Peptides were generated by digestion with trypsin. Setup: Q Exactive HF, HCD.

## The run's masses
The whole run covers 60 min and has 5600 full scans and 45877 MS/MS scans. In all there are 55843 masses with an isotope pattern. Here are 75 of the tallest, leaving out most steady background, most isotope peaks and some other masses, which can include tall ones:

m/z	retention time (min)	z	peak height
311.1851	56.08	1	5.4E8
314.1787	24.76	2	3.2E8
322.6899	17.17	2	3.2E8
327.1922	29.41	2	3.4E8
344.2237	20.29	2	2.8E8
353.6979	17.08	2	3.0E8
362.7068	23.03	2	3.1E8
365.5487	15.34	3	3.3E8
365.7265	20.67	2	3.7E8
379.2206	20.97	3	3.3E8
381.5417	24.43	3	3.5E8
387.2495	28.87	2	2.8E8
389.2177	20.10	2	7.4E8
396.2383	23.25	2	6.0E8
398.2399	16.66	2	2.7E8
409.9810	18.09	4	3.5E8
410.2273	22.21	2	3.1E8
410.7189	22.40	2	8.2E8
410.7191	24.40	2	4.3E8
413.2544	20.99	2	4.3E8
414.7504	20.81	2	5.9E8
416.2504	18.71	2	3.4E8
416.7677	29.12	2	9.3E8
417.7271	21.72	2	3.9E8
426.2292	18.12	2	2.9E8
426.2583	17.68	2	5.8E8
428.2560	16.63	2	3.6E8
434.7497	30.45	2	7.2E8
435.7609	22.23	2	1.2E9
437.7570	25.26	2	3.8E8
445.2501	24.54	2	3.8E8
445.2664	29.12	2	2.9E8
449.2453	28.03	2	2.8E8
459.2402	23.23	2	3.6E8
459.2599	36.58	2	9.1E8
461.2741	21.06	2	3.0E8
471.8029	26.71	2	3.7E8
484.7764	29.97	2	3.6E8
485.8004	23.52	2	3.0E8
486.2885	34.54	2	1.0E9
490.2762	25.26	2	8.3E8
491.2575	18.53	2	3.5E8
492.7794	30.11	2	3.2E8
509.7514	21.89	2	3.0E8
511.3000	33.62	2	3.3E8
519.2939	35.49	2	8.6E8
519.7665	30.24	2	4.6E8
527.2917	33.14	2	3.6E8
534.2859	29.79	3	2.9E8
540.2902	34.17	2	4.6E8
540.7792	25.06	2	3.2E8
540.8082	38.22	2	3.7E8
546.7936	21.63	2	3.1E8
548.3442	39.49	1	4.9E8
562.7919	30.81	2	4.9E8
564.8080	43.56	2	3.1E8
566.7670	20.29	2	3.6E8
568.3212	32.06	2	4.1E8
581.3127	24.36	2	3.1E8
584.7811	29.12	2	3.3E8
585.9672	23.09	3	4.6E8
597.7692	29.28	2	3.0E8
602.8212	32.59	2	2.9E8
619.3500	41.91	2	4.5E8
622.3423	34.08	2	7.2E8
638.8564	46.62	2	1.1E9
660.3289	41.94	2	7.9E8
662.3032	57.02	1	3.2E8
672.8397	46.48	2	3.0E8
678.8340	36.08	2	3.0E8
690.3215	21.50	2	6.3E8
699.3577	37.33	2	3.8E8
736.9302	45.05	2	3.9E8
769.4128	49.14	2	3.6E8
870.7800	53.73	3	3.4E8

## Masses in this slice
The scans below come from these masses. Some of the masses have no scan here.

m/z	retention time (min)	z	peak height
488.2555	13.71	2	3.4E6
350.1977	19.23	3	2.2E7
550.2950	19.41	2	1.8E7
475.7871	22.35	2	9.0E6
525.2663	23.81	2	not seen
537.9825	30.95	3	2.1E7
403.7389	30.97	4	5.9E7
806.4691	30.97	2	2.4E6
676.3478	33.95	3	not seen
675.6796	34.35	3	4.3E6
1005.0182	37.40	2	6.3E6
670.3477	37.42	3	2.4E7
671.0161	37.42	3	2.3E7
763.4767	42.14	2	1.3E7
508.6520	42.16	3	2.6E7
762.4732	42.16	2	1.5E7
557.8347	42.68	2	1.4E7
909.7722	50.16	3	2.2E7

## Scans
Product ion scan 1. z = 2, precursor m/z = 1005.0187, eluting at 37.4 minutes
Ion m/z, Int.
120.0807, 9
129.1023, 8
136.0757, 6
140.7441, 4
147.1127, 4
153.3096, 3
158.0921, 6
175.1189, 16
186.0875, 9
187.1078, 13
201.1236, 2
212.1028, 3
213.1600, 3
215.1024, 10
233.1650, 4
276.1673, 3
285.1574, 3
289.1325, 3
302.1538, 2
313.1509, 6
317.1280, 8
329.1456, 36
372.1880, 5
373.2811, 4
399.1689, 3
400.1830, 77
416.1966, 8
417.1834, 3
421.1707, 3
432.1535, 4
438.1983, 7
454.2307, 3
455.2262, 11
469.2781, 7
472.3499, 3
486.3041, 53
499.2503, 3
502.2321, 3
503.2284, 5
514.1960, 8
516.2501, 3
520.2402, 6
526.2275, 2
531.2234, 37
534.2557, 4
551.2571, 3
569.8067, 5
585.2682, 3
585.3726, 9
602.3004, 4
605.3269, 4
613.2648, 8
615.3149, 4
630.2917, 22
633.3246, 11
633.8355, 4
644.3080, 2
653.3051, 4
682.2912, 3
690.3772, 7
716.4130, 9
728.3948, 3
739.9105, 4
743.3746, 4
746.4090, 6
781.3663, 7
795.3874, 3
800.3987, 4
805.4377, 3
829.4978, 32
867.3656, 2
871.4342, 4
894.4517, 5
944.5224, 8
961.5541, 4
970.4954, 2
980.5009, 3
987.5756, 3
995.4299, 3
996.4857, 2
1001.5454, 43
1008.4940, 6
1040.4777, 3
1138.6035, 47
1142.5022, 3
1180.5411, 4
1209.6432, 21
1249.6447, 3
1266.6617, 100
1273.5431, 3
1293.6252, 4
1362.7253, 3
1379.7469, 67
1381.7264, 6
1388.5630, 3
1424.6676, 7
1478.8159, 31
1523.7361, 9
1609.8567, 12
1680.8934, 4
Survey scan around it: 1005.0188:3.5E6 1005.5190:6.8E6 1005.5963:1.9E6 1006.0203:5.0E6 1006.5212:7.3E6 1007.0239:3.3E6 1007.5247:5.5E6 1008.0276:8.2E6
What it could be:
1) DVNAMVIGAHGDLMVPLTR - 99%
Ions assigned: 158.0921 y1-NH3 | 175.1189 y1 | 186.0875 internal NA | 187.1078 a2 | 213.1600 internal VI | 215.1024 b2 | 276.1673 y2 | 285.1574 internal VNA | 302.1538 internal AMV | 317.1280 internal NAM | 329.1456 b3 | 372.1880 a4 | 400.1830 b4 | 416.1966 internal VNAM | 417.1834 internal GDLM | 469.2781 y4-NH3 | 486.3041 y4 | 503.2284 a5 | 514.1960 b5-NH3 | 531.2234 b5 | 569.8067 y10²⁺ | 585.3726 y5 | 602.3004 a6 | 605.3269 y11²⁺ | 613.2648 b6-NH3 | 630.2917 b6 | 633.8355 y12²⁺ | 690.3772 y13²⁺ | 716.4130 y6 | 739.9105 y14²⁺ | 743.3746 b7 | 800.3987 b8 | 805.4377 y15²⁺ | 829.4978 y7 | 871.4342 b9 | 944.5224 y8 | 980.5009 a10 | 1001.5454 y9 | 1008.4940 b10 | 1138.6035 y10 | 1180.5411 b12 | 1209.6432 y11 | 1249.6447 y12-NH3 | 1266.6617 y12 | 1293.6252 b13 | 1362.7253 y13-NH3 | 1379.7469 y13 | 1424.6676 b14 | 1478.8159 y14 | 1523.7361 b15 | 1609.8567 y15 | 1680.8934 y16

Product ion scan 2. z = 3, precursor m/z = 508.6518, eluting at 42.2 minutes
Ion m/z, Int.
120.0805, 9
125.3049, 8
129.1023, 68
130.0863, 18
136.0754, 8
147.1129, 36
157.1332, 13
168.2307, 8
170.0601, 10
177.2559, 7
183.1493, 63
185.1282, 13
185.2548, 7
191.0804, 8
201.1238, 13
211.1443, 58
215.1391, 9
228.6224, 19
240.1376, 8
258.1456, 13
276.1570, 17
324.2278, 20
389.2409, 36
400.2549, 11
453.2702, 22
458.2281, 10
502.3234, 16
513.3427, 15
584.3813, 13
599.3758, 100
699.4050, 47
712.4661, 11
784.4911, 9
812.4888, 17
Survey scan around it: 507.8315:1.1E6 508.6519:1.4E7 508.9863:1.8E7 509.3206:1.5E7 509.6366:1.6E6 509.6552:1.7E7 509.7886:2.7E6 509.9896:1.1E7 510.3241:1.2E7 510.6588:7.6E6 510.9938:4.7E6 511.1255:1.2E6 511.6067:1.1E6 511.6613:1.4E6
What it could be:
1) KISAIADILPILEK - 99%
Ions assigned: 129.1023 y1-H2O | 130.0863 y1-NH3 | 147.1129 y1 | 157.1332 internal AI-CO | 183.1493 internal LP-CO | 185.1282 internal AI | 201.1238 internal IS | 211.1443 internal LP | 258.1456 y2-H2O | 276.1570 y2 | 324.2278 internal ILP | 389.2409 y3 | 400.2549 b4 | 453.2702 internal PILE | 502.3234 y4 | 513.3427 b5 | 584.3813 b6 | 599.3758 y5 | 699.4050 b7 | 712.4661 y6 | 784.4911 a8 | 812.4888 b8

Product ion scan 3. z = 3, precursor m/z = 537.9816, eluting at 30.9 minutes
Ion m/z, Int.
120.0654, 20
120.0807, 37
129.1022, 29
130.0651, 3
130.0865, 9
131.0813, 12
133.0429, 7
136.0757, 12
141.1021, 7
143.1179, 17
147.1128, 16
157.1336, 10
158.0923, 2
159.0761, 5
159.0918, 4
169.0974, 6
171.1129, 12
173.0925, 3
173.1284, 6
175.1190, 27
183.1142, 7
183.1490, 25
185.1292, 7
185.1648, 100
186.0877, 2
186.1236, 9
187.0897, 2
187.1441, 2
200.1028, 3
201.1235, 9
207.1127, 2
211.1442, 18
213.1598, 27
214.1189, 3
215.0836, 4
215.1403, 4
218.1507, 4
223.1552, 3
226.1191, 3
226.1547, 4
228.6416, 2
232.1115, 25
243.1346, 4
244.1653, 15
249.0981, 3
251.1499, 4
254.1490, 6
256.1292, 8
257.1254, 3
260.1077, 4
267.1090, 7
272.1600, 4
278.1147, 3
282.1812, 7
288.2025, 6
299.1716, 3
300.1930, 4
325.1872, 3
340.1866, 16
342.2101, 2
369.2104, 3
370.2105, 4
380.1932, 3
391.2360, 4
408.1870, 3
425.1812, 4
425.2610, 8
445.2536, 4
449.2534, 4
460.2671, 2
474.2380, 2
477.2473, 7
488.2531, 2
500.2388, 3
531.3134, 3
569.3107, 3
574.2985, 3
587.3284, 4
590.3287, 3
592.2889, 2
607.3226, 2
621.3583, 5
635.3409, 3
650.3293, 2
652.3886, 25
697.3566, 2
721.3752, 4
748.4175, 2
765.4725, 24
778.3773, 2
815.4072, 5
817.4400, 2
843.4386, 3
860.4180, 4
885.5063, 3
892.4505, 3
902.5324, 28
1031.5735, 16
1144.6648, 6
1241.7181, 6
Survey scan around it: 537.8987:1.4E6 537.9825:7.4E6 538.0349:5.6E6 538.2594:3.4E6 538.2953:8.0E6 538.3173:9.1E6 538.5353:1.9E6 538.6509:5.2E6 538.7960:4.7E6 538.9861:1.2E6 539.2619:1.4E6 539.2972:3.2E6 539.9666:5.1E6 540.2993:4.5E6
What it could be:
1) VLSAPLEHINLHIR - 99%
Ions assigned: 158.0923 y1-NH3 | 175.1190 y1 | 185.1648 a2 | 213.1598 b2 | 254.1490 internal LSA-H2O | 256.1292 internal SAP | 272.1600 internal LSA | 282.1812 b3-H2O | 288.2025 y2 | 300.1930 b3 | 340.1866 internal PLE | 369.2104 internal LSAP | 380.1932 internal LEH | 425.2610 y3 | 477.2473 internal PLEH | 590.3287 internal PLEHI | 621.3583 y10²⁺ | 652.3886 y5 | 748.4175 y13-NH3²⁺ | 765.4725 y6 | 885.5063 y7-NH3 | 902.5324 y7 | 1031.5735 y8 | 1144.6648 y9 | 1241.7181 y10

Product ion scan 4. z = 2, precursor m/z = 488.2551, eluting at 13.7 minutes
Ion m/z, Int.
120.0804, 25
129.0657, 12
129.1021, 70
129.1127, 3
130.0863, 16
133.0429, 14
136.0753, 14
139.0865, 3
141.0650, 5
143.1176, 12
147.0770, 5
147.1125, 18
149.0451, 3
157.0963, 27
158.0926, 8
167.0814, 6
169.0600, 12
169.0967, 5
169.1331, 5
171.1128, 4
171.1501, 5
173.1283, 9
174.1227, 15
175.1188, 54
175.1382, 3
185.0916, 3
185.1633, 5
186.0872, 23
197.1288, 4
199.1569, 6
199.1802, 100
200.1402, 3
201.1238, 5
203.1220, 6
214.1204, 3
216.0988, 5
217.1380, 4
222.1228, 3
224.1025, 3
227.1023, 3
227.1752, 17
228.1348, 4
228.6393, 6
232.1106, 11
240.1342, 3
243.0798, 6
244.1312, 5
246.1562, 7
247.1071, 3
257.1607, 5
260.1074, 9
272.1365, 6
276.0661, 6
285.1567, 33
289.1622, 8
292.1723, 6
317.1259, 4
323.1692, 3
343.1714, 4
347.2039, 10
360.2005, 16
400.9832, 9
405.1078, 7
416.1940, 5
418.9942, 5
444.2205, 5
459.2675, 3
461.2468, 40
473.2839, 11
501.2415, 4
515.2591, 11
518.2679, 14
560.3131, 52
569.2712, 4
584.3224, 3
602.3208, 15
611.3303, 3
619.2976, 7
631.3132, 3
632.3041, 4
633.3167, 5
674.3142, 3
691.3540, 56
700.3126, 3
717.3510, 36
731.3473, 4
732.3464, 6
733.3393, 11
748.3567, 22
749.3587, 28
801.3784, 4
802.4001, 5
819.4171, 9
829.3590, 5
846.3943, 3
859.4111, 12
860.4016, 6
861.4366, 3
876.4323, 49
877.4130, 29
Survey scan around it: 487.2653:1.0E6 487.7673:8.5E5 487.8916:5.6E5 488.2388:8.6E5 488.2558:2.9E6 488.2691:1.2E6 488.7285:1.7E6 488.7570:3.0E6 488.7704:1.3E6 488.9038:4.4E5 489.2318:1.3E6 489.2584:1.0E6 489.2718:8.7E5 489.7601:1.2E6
What it could be:
1) VGQMVNTAR - 99%
Ions assigned: 129.1021 a2 | 129.1127 immonium R | 139.0865 b2-H2O | 157.0963 b2 | 158.0926 y1-NH3 | 175.1188 y1 | 222.1228 y4-H2O²⁺ | 246.1562 y2 | 257.1607 a3 | 285.1567 b3 | 317.1259 internal GQM | 347.2039 y3 | 416.1940 b4 | 444.2205 y4-NH3 | 461.2468 y4 | 515.2591 b5 | 560.3131 y5 | 691.3540 y6 | 801.3784 b8 | 802.4001 y7-NH3 | 819.4171 y7 | 859.4111 y8-NH3 | 876.4323 y8

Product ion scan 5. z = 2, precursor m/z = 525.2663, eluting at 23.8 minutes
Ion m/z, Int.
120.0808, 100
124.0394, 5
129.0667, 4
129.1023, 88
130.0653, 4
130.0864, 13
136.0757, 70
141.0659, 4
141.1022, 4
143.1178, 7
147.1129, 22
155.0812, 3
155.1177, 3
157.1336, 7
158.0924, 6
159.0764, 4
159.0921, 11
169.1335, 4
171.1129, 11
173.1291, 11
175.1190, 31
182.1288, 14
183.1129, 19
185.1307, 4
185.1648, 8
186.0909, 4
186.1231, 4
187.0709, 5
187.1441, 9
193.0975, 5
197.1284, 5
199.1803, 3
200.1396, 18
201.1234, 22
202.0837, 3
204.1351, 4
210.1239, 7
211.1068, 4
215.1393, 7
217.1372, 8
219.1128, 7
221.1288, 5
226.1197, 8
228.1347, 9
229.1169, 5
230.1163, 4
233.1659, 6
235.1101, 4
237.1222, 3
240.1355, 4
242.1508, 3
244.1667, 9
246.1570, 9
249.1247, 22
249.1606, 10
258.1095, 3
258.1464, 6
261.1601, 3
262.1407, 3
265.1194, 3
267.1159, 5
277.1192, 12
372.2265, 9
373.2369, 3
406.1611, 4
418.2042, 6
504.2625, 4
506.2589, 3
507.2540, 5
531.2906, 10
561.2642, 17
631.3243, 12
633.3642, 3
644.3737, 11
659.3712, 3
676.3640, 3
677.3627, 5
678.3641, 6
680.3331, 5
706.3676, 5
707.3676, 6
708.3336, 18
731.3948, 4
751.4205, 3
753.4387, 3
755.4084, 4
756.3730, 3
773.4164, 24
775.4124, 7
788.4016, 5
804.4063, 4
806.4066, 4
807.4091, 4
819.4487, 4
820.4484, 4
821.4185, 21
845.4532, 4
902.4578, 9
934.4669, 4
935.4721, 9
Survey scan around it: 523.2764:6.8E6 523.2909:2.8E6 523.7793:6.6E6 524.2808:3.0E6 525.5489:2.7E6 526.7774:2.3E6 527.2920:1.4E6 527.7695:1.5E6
What it could be:
1) FEELINER - 99%
Ions assigned: 120.0808 immonium F | 158.0924 y1-NH3 | 175.1190 y1 | 249.1247 a2 | 277.1192 b2 | 406.1611 b3 | 418.2042 y3 | 531.2906 y4 | 644.3737 y5 | 755.4084 y6-H2O | 773.4164 y6 | 902.4578 y7

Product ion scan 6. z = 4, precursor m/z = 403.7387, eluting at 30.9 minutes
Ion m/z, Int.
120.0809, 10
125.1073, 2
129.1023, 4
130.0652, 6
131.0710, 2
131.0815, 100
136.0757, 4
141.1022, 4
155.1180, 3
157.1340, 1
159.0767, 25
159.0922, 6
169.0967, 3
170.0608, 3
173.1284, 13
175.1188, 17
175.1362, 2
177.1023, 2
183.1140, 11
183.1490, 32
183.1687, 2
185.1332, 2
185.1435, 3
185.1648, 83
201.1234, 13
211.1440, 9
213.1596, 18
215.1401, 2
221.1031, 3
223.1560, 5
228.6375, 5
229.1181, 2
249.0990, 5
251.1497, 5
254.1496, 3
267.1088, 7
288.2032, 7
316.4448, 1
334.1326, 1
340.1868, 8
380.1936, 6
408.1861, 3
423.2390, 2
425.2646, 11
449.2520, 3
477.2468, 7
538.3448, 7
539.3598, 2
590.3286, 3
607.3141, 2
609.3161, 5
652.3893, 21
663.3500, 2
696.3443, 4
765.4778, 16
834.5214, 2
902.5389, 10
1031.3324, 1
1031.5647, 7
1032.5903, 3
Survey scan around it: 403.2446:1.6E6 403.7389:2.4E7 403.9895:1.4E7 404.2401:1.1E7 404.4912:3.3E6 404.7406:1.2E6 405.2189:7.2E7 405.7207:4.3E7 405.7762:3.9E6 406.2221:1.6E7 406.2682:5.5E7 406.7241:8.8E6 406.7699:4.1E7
The same neutral mass as scan 3, at another charge and at about the same time. Recurring here: scan 3's b2, y1, y2, y3, y5, y6, y7 and y8.
What it could be:
1) VLSAPLEHINLHIR - 99%
Ions assigned: 175.1188 y1 | 185.1648 a2 | 213.1596 b2 | 288.2032 y2 | 340.1868 internal PLE | 380.1936 internal LEH | 425.2646 y3 | 477.2468 internal PLEH | 538.3448 y4 | 590.3286 internal PLEHI | 652.3893 y5 | 765.4778 y6 | 902.5389 y7 | 1031.5647 y8

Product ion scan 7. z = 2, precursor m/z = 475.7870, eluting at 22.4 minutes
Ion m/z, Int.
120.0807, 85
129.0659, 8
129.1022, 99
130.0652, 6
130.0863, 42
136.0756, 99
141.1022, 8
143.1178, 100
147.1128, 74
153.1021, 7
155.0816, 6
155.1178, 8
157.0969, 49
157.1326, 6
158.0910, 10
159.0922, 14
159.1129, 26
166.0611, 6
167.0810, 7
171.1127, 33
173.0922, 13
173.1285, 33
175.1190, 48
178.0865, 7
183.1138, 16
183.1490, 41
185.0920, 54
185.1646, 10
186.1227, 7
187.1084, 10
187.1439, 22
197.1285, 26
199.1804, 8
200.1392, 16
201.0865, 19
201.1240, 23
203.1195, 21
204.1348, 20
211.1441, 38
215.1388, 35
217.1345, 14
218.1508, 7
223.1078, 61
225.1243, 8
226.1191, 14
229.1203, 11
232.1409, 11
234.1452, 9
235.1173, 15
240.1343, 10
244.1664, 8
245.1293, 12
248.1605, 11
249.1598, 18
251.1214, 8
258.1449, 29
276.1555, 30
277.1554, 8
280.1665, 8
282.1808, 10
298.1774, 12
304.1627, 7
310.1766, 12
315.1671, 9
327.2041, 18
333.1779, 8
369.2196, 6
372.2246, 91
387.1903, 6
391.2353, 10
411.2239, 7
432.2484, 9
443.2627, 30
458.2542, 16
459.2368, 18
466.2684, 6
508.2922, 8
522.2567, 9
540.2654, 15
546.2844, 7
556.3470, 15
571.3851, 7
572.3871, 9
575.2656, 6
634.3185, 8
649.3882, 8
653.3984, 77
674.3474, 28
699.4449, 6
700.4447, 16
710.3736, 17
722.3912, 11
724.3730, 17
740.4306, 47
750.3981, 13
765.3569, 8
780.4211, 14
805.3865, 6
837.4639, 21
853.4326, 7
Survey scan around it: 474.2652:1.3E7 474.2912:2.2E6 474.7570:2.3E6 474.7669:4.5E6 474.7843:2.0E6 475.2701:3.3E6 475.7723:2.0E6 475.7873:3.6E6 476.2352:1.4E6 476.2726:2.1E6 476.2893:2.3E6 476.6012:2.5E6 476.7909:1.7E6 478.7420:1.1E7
What it could be:
1) LPSPLAPGAK - 99%
Ions assigned: 129.1022 y1-H2O | 130.0863 y1-NH3 | 147.1128 y1 | 183.1490 a2 | 200.1392 y2-H2O | 201.1240 y2-NH3 | 211.1441 b2 | 218.1508 y2 | 226.1191 internal APG | 258.1449 y3-NH3 | 280.1665 b3-H2O | 282.1808 internal PLA | 298.1774 b3 | 327.2041 y7²⁺ | 372.2246 y4 | 443.2627 y5 | 466.2684 internal PSPLA | 556.3470 y6 | 653.3984 y7 | 740.4306 y8

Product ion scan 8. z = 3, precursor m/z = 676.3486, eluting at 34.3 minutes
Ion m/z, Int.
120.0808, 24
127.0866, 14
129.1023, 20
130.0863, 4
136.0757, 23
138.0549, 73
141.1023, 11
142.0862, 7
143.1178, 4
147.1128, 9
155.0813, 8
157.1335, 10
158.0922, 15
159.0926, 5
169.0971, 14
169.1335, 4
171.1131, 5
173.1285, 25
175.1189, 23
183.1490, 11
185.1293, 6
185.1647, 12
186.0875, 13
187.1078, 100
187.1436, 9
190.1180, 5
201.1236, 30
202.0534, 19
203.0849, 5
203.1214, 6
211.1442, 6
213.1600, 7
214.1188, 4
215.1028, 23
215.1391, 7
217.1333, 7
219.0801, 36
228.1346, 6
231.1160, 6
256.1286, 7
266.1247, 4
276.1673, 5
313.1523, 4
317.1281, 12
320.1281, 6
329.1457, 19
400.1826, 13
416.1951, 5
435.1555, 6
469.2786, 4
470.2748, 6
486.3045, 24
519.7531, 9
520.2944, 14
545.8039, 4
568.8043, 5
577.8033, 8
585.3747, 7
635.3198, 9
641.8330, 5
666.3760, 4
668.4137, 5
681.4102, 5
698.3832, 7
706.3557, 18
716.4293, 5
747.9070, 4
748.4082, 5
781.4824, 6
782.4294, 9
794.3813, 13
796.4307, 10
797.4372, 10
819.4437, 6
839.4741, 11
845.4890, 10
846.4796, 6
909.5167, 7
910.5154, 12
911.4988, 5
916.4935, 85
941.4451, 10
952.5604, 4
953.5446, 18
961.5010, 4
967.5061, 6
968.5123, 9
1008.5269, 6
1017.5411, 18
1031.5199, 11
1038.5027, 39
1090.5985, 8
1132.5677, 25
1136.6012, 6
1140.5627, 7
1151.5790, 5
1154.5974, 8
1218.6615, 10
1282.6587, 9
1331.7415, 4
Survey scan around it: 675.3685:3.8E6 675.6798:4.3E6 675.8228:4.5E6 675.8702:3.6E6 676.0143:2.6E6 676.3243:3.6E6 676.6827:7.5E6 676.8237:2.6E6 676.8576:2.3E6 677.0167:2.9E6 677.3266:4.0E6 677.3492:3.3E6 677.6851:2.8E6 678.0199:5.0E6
What it could be:
1) DVNAMVIGAHGDLM(+15.99)VPLTR at M+2 - 99%
Ions assigned: 158.0922 y1-NH3 | 175.1189 y1 | 187.1078 a2 | 215.1028 b2 | 266.1247 internal GAH | 276.1673 y2 | 317.1281 internal NAM | 329.1457 b3 | 400.1826 b4 | 416.1951 internal VNAM | 469.2786 y4-NH3 | 486.3045 y4 | 545.8039 y10-CH4SO²⁺ | 577.8033 y10²⁺ | 585.3747 y5 | 641.8330 y12²⁺ | 668.4137 y6-CH4SO | 747.9070 y14²⁺ | 748.4082 y14²⁺ isotope | 845.4890 y7 | 953.5446 y9-CH4SO | 1017.5411 y9 | 1090.5985 y10-CH4SO | 1154.5974 y10 | 1218.6615 y12-CH4SO | 1282.6587 y12 | 1331.7415 y13-CH4SO

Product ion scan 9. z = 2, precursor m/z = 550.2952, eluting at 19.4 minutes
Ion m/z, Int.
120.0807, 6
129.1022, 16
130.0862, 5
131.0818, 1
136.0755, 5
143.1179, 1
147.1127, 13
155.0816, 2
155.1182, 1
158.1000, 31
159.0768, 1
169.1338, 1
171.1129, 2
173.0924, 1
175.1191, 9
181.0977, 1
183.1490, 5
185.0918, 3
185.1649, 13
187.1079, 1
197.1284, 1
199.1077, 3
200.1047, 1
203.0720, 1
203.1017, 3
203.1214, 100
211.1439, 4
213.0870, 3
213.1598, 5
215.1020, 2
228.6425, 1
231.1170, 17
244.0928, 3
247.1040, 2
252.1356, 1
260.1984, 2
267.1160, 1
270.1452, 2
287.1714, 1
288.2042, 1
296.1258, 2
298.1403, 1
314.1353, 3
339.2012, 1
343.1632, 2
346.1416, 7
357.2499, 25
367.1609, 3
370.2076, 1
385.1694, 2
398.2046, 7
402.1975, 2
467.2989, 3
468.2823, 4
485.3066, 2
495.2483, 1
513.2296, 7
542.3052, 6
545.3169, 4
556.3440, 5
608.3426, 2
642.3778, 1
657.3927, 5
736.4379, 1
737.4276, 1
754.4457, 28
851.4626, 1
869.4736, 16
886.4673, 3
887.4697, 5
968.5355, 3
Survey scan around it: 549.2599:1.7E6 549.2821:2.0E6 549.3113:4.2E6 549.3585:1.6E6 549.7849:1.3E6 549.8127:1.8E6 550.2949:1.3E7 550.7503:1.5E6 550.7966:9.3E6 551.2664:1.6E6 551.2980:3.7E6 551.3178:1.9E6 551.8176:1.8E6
What it could be:
1) MVDPTAQPIK - 99%
Ions assigned: 129.1022 y1-H2O | 130.0862 y1-NH3 | 147.1127 y1 | 155.0816 internal TA-H2O | 171.1129 internal PT-CO | 173.0924 internal TA | 181.0977 internal PT-H2O | 183.1490 internal PI-CO | 185.0918 internal DP-CO | 187.1079 internal VD-CO | 199.1077 internal PT | 200.1047 internal AQ | 203.1214 a2 | 211.1439 internal PI | 213.0870 internal DP | 215.1020 internal VD | 231.1170 b2 | 252.1356 internal PTA-H2O | 260.1984 y2 | 270.1452 internal PTA | 296.1258 internal DPT-H2O | 314.1353 internal DPT | 339.2012 internal QPI | 346.1416 b3 | 357.2499 y3 | 385.1694 internal DPTA | 398.2046 internal PTAQ | 467.2989 y4-H2O | 468.2823 y4-NH3 | 485.3066 y4 | 556.3440 y5 | 608.3426 internal PTAQPI | 657.3927 y6 | 736.4379 y7-H2O | 737.4276 y7-NH3 | 754.4457 y7 | 851.4626 y8-H2O | 869.4736 y8 | 968.5355 y9

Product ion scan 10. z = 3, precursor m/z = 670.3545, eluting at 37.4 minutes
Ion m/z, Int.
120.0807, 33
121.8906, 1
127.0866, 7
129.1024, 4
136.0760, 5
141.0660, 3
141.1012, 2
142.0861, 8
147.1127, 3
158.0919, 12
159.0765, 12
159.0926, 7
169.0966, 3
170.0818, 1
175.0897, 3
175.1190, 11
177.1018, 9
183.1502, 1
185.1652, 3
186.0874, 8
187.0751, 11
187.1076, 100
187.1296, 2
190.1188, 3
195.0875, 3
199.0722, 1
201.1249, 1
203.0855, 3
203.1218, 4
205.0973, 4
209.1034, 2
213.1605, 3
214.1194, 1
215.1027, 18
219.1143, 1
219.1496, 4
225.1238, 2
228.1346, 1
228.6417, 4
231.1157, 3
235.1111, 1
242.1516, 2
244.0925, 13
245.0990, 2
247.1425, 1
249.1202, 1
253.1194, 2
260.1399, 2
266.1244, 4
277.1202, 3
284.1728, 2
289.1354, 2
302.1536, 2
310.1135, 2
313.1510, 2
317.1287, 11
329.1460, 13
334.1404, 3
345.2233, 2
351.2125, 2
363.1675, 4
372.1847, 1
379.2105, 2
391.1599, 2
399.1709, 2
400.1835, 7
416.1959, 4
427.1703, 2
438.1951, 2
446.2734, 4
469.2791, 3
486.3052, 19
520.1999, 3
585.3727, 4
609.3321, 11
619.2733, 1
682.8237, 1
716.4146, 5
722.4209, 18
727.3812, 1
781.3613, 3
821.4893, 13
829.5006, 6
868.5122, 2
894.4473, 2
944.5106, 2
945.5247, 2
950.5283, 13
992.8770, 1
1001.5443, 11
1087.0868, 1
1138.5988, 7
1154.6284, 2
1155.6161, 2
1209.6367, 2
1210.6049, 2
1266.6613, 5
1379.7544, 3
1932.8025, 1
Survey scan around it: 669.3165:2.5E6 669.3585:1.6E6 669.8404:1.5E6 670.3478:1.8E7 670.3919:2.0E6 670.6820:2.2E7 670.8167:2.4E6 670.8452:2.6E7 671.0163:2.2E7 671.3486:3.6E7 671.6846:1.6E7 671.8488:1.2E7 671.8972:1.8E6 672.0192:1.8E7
Same neutral mass as scan 1, in a different charge state and at about the same time. Shared peaks include scan 1's y5, y6, y7, y9, y10, y11, y12 and y13.
What it could be:
1) DVNAMVIGAHGDLMVPLTR - 90%
Ions assigned: 158.0919 y1-NH3 | 175.0897 internal AM-CO | 175.1190 y1 | 185.1652 internal VI-CO | 186.0874 internal NA | 187.1076 a2 | 195.0875 internal HG | 203.0855 internal AM | 203.1218 internal MV-CO | 209.1034 internal AH | 213.1605 internal VI | 214.1194 internal VN | 215.1027 b2 | 231.1157 internal MV | 242.1516 internal IGA | 266.1244 internal GAH | 302.1536 internal AMV | 310.1135 internal HGD | 317.1287 internal NAM | 329.1460 b3 | 379.2105 internal IGAH | 400.1835 b4 | 416.1959 internal VNAM | 469.2791 y4-NH3 | 486.3052 y4 | 585.3727 y5 | 716.4146 y6 | 829.5006 y7 | 1001.5443 y9 | 1138.5988 y10 | 1209.6367 y11 | 1266.6613 y12 | 1379.7544 y13

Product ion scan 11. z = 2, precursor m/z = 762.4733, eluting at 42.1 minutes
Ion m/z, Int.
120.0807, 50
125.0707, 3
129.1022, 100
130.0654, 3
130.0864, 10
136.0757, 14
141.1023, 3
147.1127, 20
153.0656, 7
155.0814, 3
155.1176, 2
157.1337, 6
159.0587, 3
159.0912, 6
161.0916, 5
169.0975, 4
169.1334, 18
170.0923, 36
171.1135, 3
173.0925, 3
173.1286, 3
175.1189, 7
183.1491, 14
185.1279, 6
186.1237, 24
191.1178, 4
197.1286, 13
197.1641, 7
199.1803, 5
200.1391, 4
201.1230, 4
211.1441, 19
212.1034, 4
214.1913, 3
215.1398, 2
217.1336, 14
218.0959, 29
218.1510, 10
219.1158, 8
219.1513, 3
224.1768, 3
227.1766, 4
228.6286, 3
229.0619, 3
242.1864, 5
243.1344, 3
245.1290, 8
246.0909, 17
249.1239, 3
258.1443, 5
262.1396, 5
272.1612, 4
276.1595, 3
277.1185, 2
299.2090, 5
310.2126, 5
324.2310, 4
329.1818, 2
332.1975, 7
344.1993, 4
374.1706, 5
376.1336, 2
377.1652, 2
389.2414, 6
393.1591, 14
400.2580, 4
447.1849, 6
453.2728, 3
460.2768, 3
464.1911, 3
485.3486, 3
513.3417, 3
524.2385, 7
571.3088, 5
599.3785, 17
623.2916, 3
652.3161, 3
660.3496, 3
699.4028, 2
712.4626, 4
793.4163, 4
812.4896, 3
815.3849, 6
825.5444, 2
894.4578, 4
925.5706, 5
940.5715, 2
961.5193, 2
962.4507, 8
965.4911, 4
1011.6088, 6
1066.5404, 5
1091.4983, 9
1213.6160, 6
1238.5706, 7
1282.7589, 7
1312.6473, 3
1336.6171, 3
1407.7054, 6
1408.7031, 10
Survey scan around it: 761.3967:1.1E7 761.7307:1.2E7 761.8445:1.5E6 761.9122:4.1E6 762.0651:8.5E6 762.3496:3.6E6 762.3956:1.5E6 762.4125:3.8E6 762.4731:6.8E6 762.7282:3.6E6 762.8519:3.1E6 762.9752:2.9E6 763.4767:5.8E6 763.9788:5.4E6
Same neutral mass as scan 2, in a different charge state and at about the same time. Recurring here: that scan's b5, b7, b8, y1, y2, y3, y5 and y6.
What it could be:
1) KISAIADILPILEK - 90%
Ions assigned: 129.1022 y1-H2O | 130.0864 y1-NH3 | 147.1127 y1 | 214.1913 a2 | 224.1768 b2-H2O | 242.1864 b2 | 258.1443 y2-H2O | 276.1595 y2 | 389.2414 y3 | 400.2580 b4 | 485.3486 a5 | 513.3417 b5 | 599.3785 y5 | 699.4028 b7 | 712.4626 y6 | 812.4896 b8 | 825.5444 y7 | 925.5706 b9 | 940.5715 y8 | 1011.6088 y9 | 1282.7589 y12

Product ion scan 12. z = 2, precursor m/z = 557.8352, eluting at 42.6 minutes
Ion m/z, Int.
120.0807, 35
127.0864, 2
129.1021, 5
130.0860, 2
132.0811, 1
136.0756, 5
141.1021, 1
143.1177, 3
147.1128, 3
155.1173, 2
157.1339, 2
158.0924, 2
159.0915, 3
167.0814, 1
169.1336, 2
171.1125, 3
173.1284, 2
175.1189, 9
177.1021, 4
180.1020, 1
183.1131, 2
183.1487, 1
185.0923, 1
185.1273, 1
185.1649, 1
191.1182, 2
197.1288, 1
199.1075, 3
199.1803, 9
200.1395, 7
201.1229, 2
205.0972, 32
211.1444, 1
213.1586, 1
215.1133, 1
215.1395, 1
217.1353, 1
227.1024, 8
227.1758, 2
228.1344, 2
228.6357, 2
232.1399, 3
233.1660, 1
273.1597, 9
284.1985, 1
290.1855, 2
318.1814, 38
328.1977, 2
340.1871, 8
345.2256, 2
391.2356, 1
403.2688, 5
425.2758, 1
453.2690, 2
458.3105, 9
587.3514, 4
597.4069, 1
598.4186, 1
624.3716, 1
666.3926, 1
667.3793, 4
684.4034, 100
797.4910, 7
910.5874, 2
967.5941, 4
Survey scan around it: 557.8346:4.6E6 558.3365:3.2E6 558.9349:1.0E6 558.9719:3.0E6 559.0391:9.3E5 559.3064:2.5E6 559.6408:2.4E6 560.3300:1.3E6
What it could be:
1) FGLIPEIIGR - 98%
Ions assigned: 120.0807 immonium F | 143.1177 internal GL-CO | 158.0924 y1-NH3 | 171.1125 internal GL | 175.1189 y1 | 177.1021 a2 | 183.1487 internal IP-CO | 199.1075 internal PE-CO | 199.1803 internal LI-CO | 205.0972 b2 | 211.1444 internal IP | 215.1133 y2-NH3 | 227.1024 internal PE | 227.1758 internal LI | 232.1399 y2 | 284.1985 internal GLI | 290.1855 a3 | 318.1814 b3 | 328.1977 y3-NH3 | 340.1871 internal IPE | 345.2256 y3 | 453.2690 internal LIPE | 458.3105 y4 | 587.3514 y5 | 666.3926 y6-H2O | 667.3793 y6-NH3 | 684.4034 y6 | 797.4910 y7 | 967.5941 y9

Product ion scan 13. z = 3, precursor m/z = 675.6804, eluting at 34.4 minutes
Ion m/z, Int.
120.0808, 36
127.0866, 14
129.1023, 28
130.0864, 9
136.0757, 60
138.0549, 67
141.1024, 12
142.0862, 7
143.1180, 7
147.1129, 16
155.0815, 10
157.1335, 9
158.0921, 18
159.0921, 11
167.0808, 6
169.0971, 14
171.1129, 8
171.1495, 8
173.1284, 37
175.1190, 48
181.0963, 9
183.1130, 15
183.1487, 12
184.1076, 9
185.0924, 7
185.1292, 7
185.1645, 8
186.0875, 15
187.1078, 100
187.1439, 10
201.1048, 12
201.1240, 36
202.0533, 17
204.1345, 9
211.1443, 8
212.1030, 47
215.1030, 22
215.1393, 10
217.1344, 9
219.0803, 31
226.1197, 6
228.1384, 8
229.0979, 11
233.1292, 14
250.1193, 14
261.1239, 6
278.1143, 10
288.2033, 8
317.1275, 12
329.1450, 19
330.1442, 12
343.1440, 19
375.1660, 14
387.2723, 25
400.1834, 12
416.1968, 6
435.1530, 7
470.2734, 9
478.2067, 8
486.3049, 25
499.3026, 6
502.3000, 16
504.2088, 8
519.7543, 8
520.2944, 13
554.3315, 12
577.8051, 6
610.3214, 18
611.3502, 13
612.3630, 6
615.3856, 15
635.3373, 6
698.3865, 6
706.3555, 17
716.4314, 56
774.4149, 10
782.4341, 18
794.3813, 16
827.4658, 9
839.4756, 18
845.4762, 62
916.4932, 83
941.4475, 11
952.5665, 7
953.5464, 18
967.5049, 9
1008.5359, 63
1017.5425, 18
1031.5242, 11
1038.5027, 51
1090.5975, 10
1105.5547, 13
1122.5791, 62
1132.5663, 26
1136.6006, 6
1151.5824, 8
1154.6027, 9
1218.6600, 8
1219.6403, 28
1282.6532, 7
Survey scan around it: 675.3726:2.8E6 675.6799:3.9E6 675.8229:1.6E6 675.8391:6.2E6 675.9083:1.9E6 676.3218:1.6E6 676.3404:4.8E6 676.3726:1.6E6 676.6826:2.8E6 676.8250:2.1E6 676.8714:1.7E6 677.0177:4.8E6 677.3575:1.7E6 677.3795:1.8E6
Relative to scan 10, this peptide measures about 15.98 Da heavier. The peaks in common include that scan's b2, b3, b4, y1 and y4. Shifted by that mass: scan 10's y9 to 1017.5425, y12 to 1282.6532.
What it could be:
1) DVNAMVIGAHGDLM(+15.99)VPLTR - 99%
Ions assigned: 158.0921 y1-NH3 | 175.1190 y1 | 187.1078 a2 | 215.1030 b2 | 329.1450 b3 | 400.1834 b4 | 486.3049 y4 | 577.8051 y10²⁺ | 953.5464 y9-CH4SO | 1017.5425 y9 | 1090.5975 y10-CH4SO | 1136.6006 y10-H2O | 1154.6027 y10 | 1218.6600 y12-CH4SO | 1282.6532 y12
Likely interfering peptide: AM(+15.99)TDPIADMLTR, charge 2, m/z 675.82; its peaks: 219.0803 b2 | 435.1530 b4 | 520.2944 y4 | 706.3555 y6 | 916.4932 y8 | 1031.5242 y9 | 1132.5663 y10

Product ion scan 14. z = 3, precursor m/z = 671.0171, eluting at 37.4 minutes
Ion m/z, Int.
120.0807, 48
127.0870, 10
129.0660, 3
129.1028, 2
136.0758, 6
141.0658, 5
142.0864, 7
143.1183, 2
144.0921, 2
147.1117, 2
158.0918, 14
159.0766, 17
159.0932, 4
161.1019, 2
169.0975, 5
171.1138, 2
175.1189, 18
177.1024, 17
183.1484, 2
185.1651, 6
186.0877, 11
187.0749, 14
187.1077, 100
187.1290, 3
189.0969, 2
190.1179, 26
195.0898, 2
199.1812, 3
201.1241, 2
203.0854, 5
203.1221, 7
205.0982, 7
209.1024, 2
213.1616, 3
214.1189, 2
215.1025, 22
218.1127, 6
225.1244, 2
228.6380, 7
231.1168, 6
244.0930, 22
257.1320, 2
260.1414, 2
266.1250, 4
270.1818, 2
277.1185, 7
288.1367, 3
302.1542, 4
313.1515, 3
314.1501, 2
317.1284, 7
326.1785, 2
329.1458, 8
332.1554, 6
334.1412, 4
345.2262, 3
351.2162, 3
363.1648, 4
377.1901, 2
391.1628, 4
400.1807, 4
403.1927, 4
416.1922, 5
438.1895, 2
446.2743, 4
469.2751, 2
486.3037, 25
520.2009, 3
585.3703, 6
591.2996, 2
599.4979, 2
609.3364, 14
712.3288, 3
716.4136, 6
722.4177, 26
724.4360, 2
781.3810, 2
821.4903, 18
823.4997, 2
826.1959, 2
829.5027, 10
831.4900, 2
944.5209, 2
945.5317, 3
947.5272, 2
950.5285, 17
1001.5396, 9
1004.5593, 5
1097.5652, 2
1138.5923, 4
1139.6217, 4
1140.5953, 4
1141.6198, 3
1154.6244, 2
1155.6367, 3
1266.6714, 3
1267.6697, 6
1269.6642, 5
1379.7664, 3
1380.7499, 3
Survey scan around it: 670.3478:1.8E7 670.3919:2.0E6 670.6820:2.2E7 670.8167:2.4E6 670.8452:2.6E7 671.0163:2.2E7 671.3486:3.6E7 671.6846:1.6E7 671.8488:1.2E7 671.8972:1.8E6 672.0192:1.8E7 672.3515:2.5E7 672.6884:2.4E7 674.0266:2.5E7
What it could be:
1) DVNAMVIGAHGDLMVPLTR at M+2 - 99%
Ions assigned: 158.0918 y1-NH3 | 159.0932 y1-NH3 isotope | 175.1189 y1 | 187.1077 a2 | 215.1025 b2 | 266.1250 internal GAH | 270.1818 internal VIG | 302.1542 internal AMV | 317.1284 internal NAM | 329.1458 b3 | 400.1807 b4 | 469.2751 y4-NH3 | 486.3037 y4 | 585.3703 y5 | 716.4136 y6 | 829.5027 y7 | 944.5209 y8 | 945.5317 y8 isotope | 1001.5396 y9 | 1138.5923 y10 | 1266.6714 y12 | 1267.6697 y12 isotope

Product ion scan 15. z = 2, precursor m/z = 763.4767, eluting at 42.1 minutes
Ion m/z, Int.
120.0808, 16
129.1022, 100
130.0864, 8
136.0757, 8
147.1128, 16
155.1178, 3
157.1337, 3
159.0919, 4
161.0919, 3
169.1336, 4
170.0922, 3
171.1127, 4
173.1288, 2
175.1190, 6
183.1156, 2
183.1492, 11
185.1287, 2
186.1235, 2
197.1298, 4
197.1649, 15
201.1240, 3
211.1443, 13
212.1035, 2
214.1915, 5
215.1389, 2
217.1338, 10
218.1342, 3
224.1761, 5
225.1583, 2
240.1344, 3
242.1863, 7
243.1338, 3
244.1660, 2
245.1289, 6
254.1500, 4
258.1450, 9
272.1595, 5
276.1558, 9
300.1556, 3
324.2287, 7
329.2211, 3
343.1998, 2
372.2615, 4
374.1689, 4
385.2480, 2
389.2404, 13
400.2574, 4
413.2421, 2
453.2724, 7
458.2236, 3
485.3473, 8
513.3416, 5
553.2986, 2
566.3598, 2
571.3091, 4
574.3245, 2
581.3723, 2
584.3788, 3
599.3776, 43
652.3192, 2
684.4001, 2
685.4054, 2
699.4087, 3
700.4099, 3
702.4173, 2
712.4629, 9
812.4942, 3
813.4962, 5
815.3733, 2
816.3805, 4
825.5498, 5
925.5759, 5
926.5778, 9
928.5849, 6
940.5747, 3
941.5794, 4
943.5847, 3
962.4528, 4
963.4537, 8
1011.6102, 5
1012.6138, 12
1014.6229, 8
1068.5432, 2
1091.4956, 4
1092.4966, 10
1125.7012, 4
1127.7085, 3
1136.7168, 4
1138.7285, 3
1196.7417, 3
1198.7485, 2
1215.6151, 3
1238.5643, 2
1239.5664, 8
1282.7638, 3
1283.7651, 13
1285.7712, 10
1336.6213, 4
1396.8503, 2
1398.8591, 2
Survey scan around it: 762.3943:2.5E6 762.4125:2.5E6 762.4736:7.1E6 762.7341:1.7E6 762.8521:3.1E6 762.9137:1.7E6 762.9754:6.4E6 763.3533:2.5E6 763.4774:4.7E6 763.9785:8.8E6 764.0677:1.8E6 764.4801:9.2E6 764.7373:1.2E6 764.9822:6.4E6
What it could be:
1) KISAIADILPILEK at M+2 - 99%
Ions assigned: 129.1022 y1-H2O | 130.0864 y1-NH3 | 147.1128 y1 | 214.1915 a2 | 224.1761 b2-H2O | 225.1583 b2-NH3 | 242.1863 b2 | 254.1500 internal ISA-H2O | 258.1450 y2-H2O | 272.1595 internal ISA | 276.1558 y2 | 300.1556 internal IAD | 324.2287 internal ILP | 329.2211 b3 | 343.1998 internal SAIA | 372.2615 a4 | 385.2480 internal ISAI | 389.2404 y3 | 400.2574 b4 | 413.2421 internal IADI | 453.2724 internal PILE | 485.3473 a5 | 513.3416 b5 | 581.3723 y5-H2O | 584.3788 b6 | 599.3776 y5 | 699.4087 b7 | 700.4099 b7 isotope | 712.4629 y6 | 812.4942 b8 | 813.4962 b8 isotope | 825.5498 y7 | 925.5759 b9 | 926.5778 b9 isotope | 940.5747 y8 | 941.5794 y8 isotope | 1011.6102 y9 | 1012.6138 y9 isotope | 1282.7638 y12 | 1283.7651 y12 isotope

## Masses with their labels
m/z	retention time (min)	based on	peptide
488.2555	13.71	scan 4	VGQMVNTAR
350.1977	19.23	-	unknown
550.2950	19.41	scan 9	MVDPTAQPIK
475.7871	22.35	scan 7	LPSPLAPGAK
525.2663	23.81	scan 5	FEELINER
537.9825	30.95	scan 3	VLSAPLEHINLHIR
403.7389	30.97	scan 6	VLSAPLEHINLHIR
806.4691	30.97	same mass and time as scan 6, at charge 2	VLSAPLEHINLHIR
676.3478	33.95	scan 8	DVNAMVIGAHGDLM(+15.99)VPLTR at M+2
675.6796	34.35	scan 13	DVNAMVIGAHGDLM(+15.99)VPLTR
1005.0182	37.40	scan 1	DVNAMVIGAHGDLMVPLTR
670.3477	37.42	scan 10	DVNAMVIGAHGDLMVPLTR
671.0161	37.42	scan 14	DVNAMVIGAHGDLMVPLTR at M+2
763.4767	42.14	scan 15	KISAIADILPILEK at M+2
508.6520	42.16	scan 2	KISAIADILPILEK
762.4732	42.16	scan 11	KISAIADILPILEK
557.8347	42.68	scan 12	FGLIPEIIGR
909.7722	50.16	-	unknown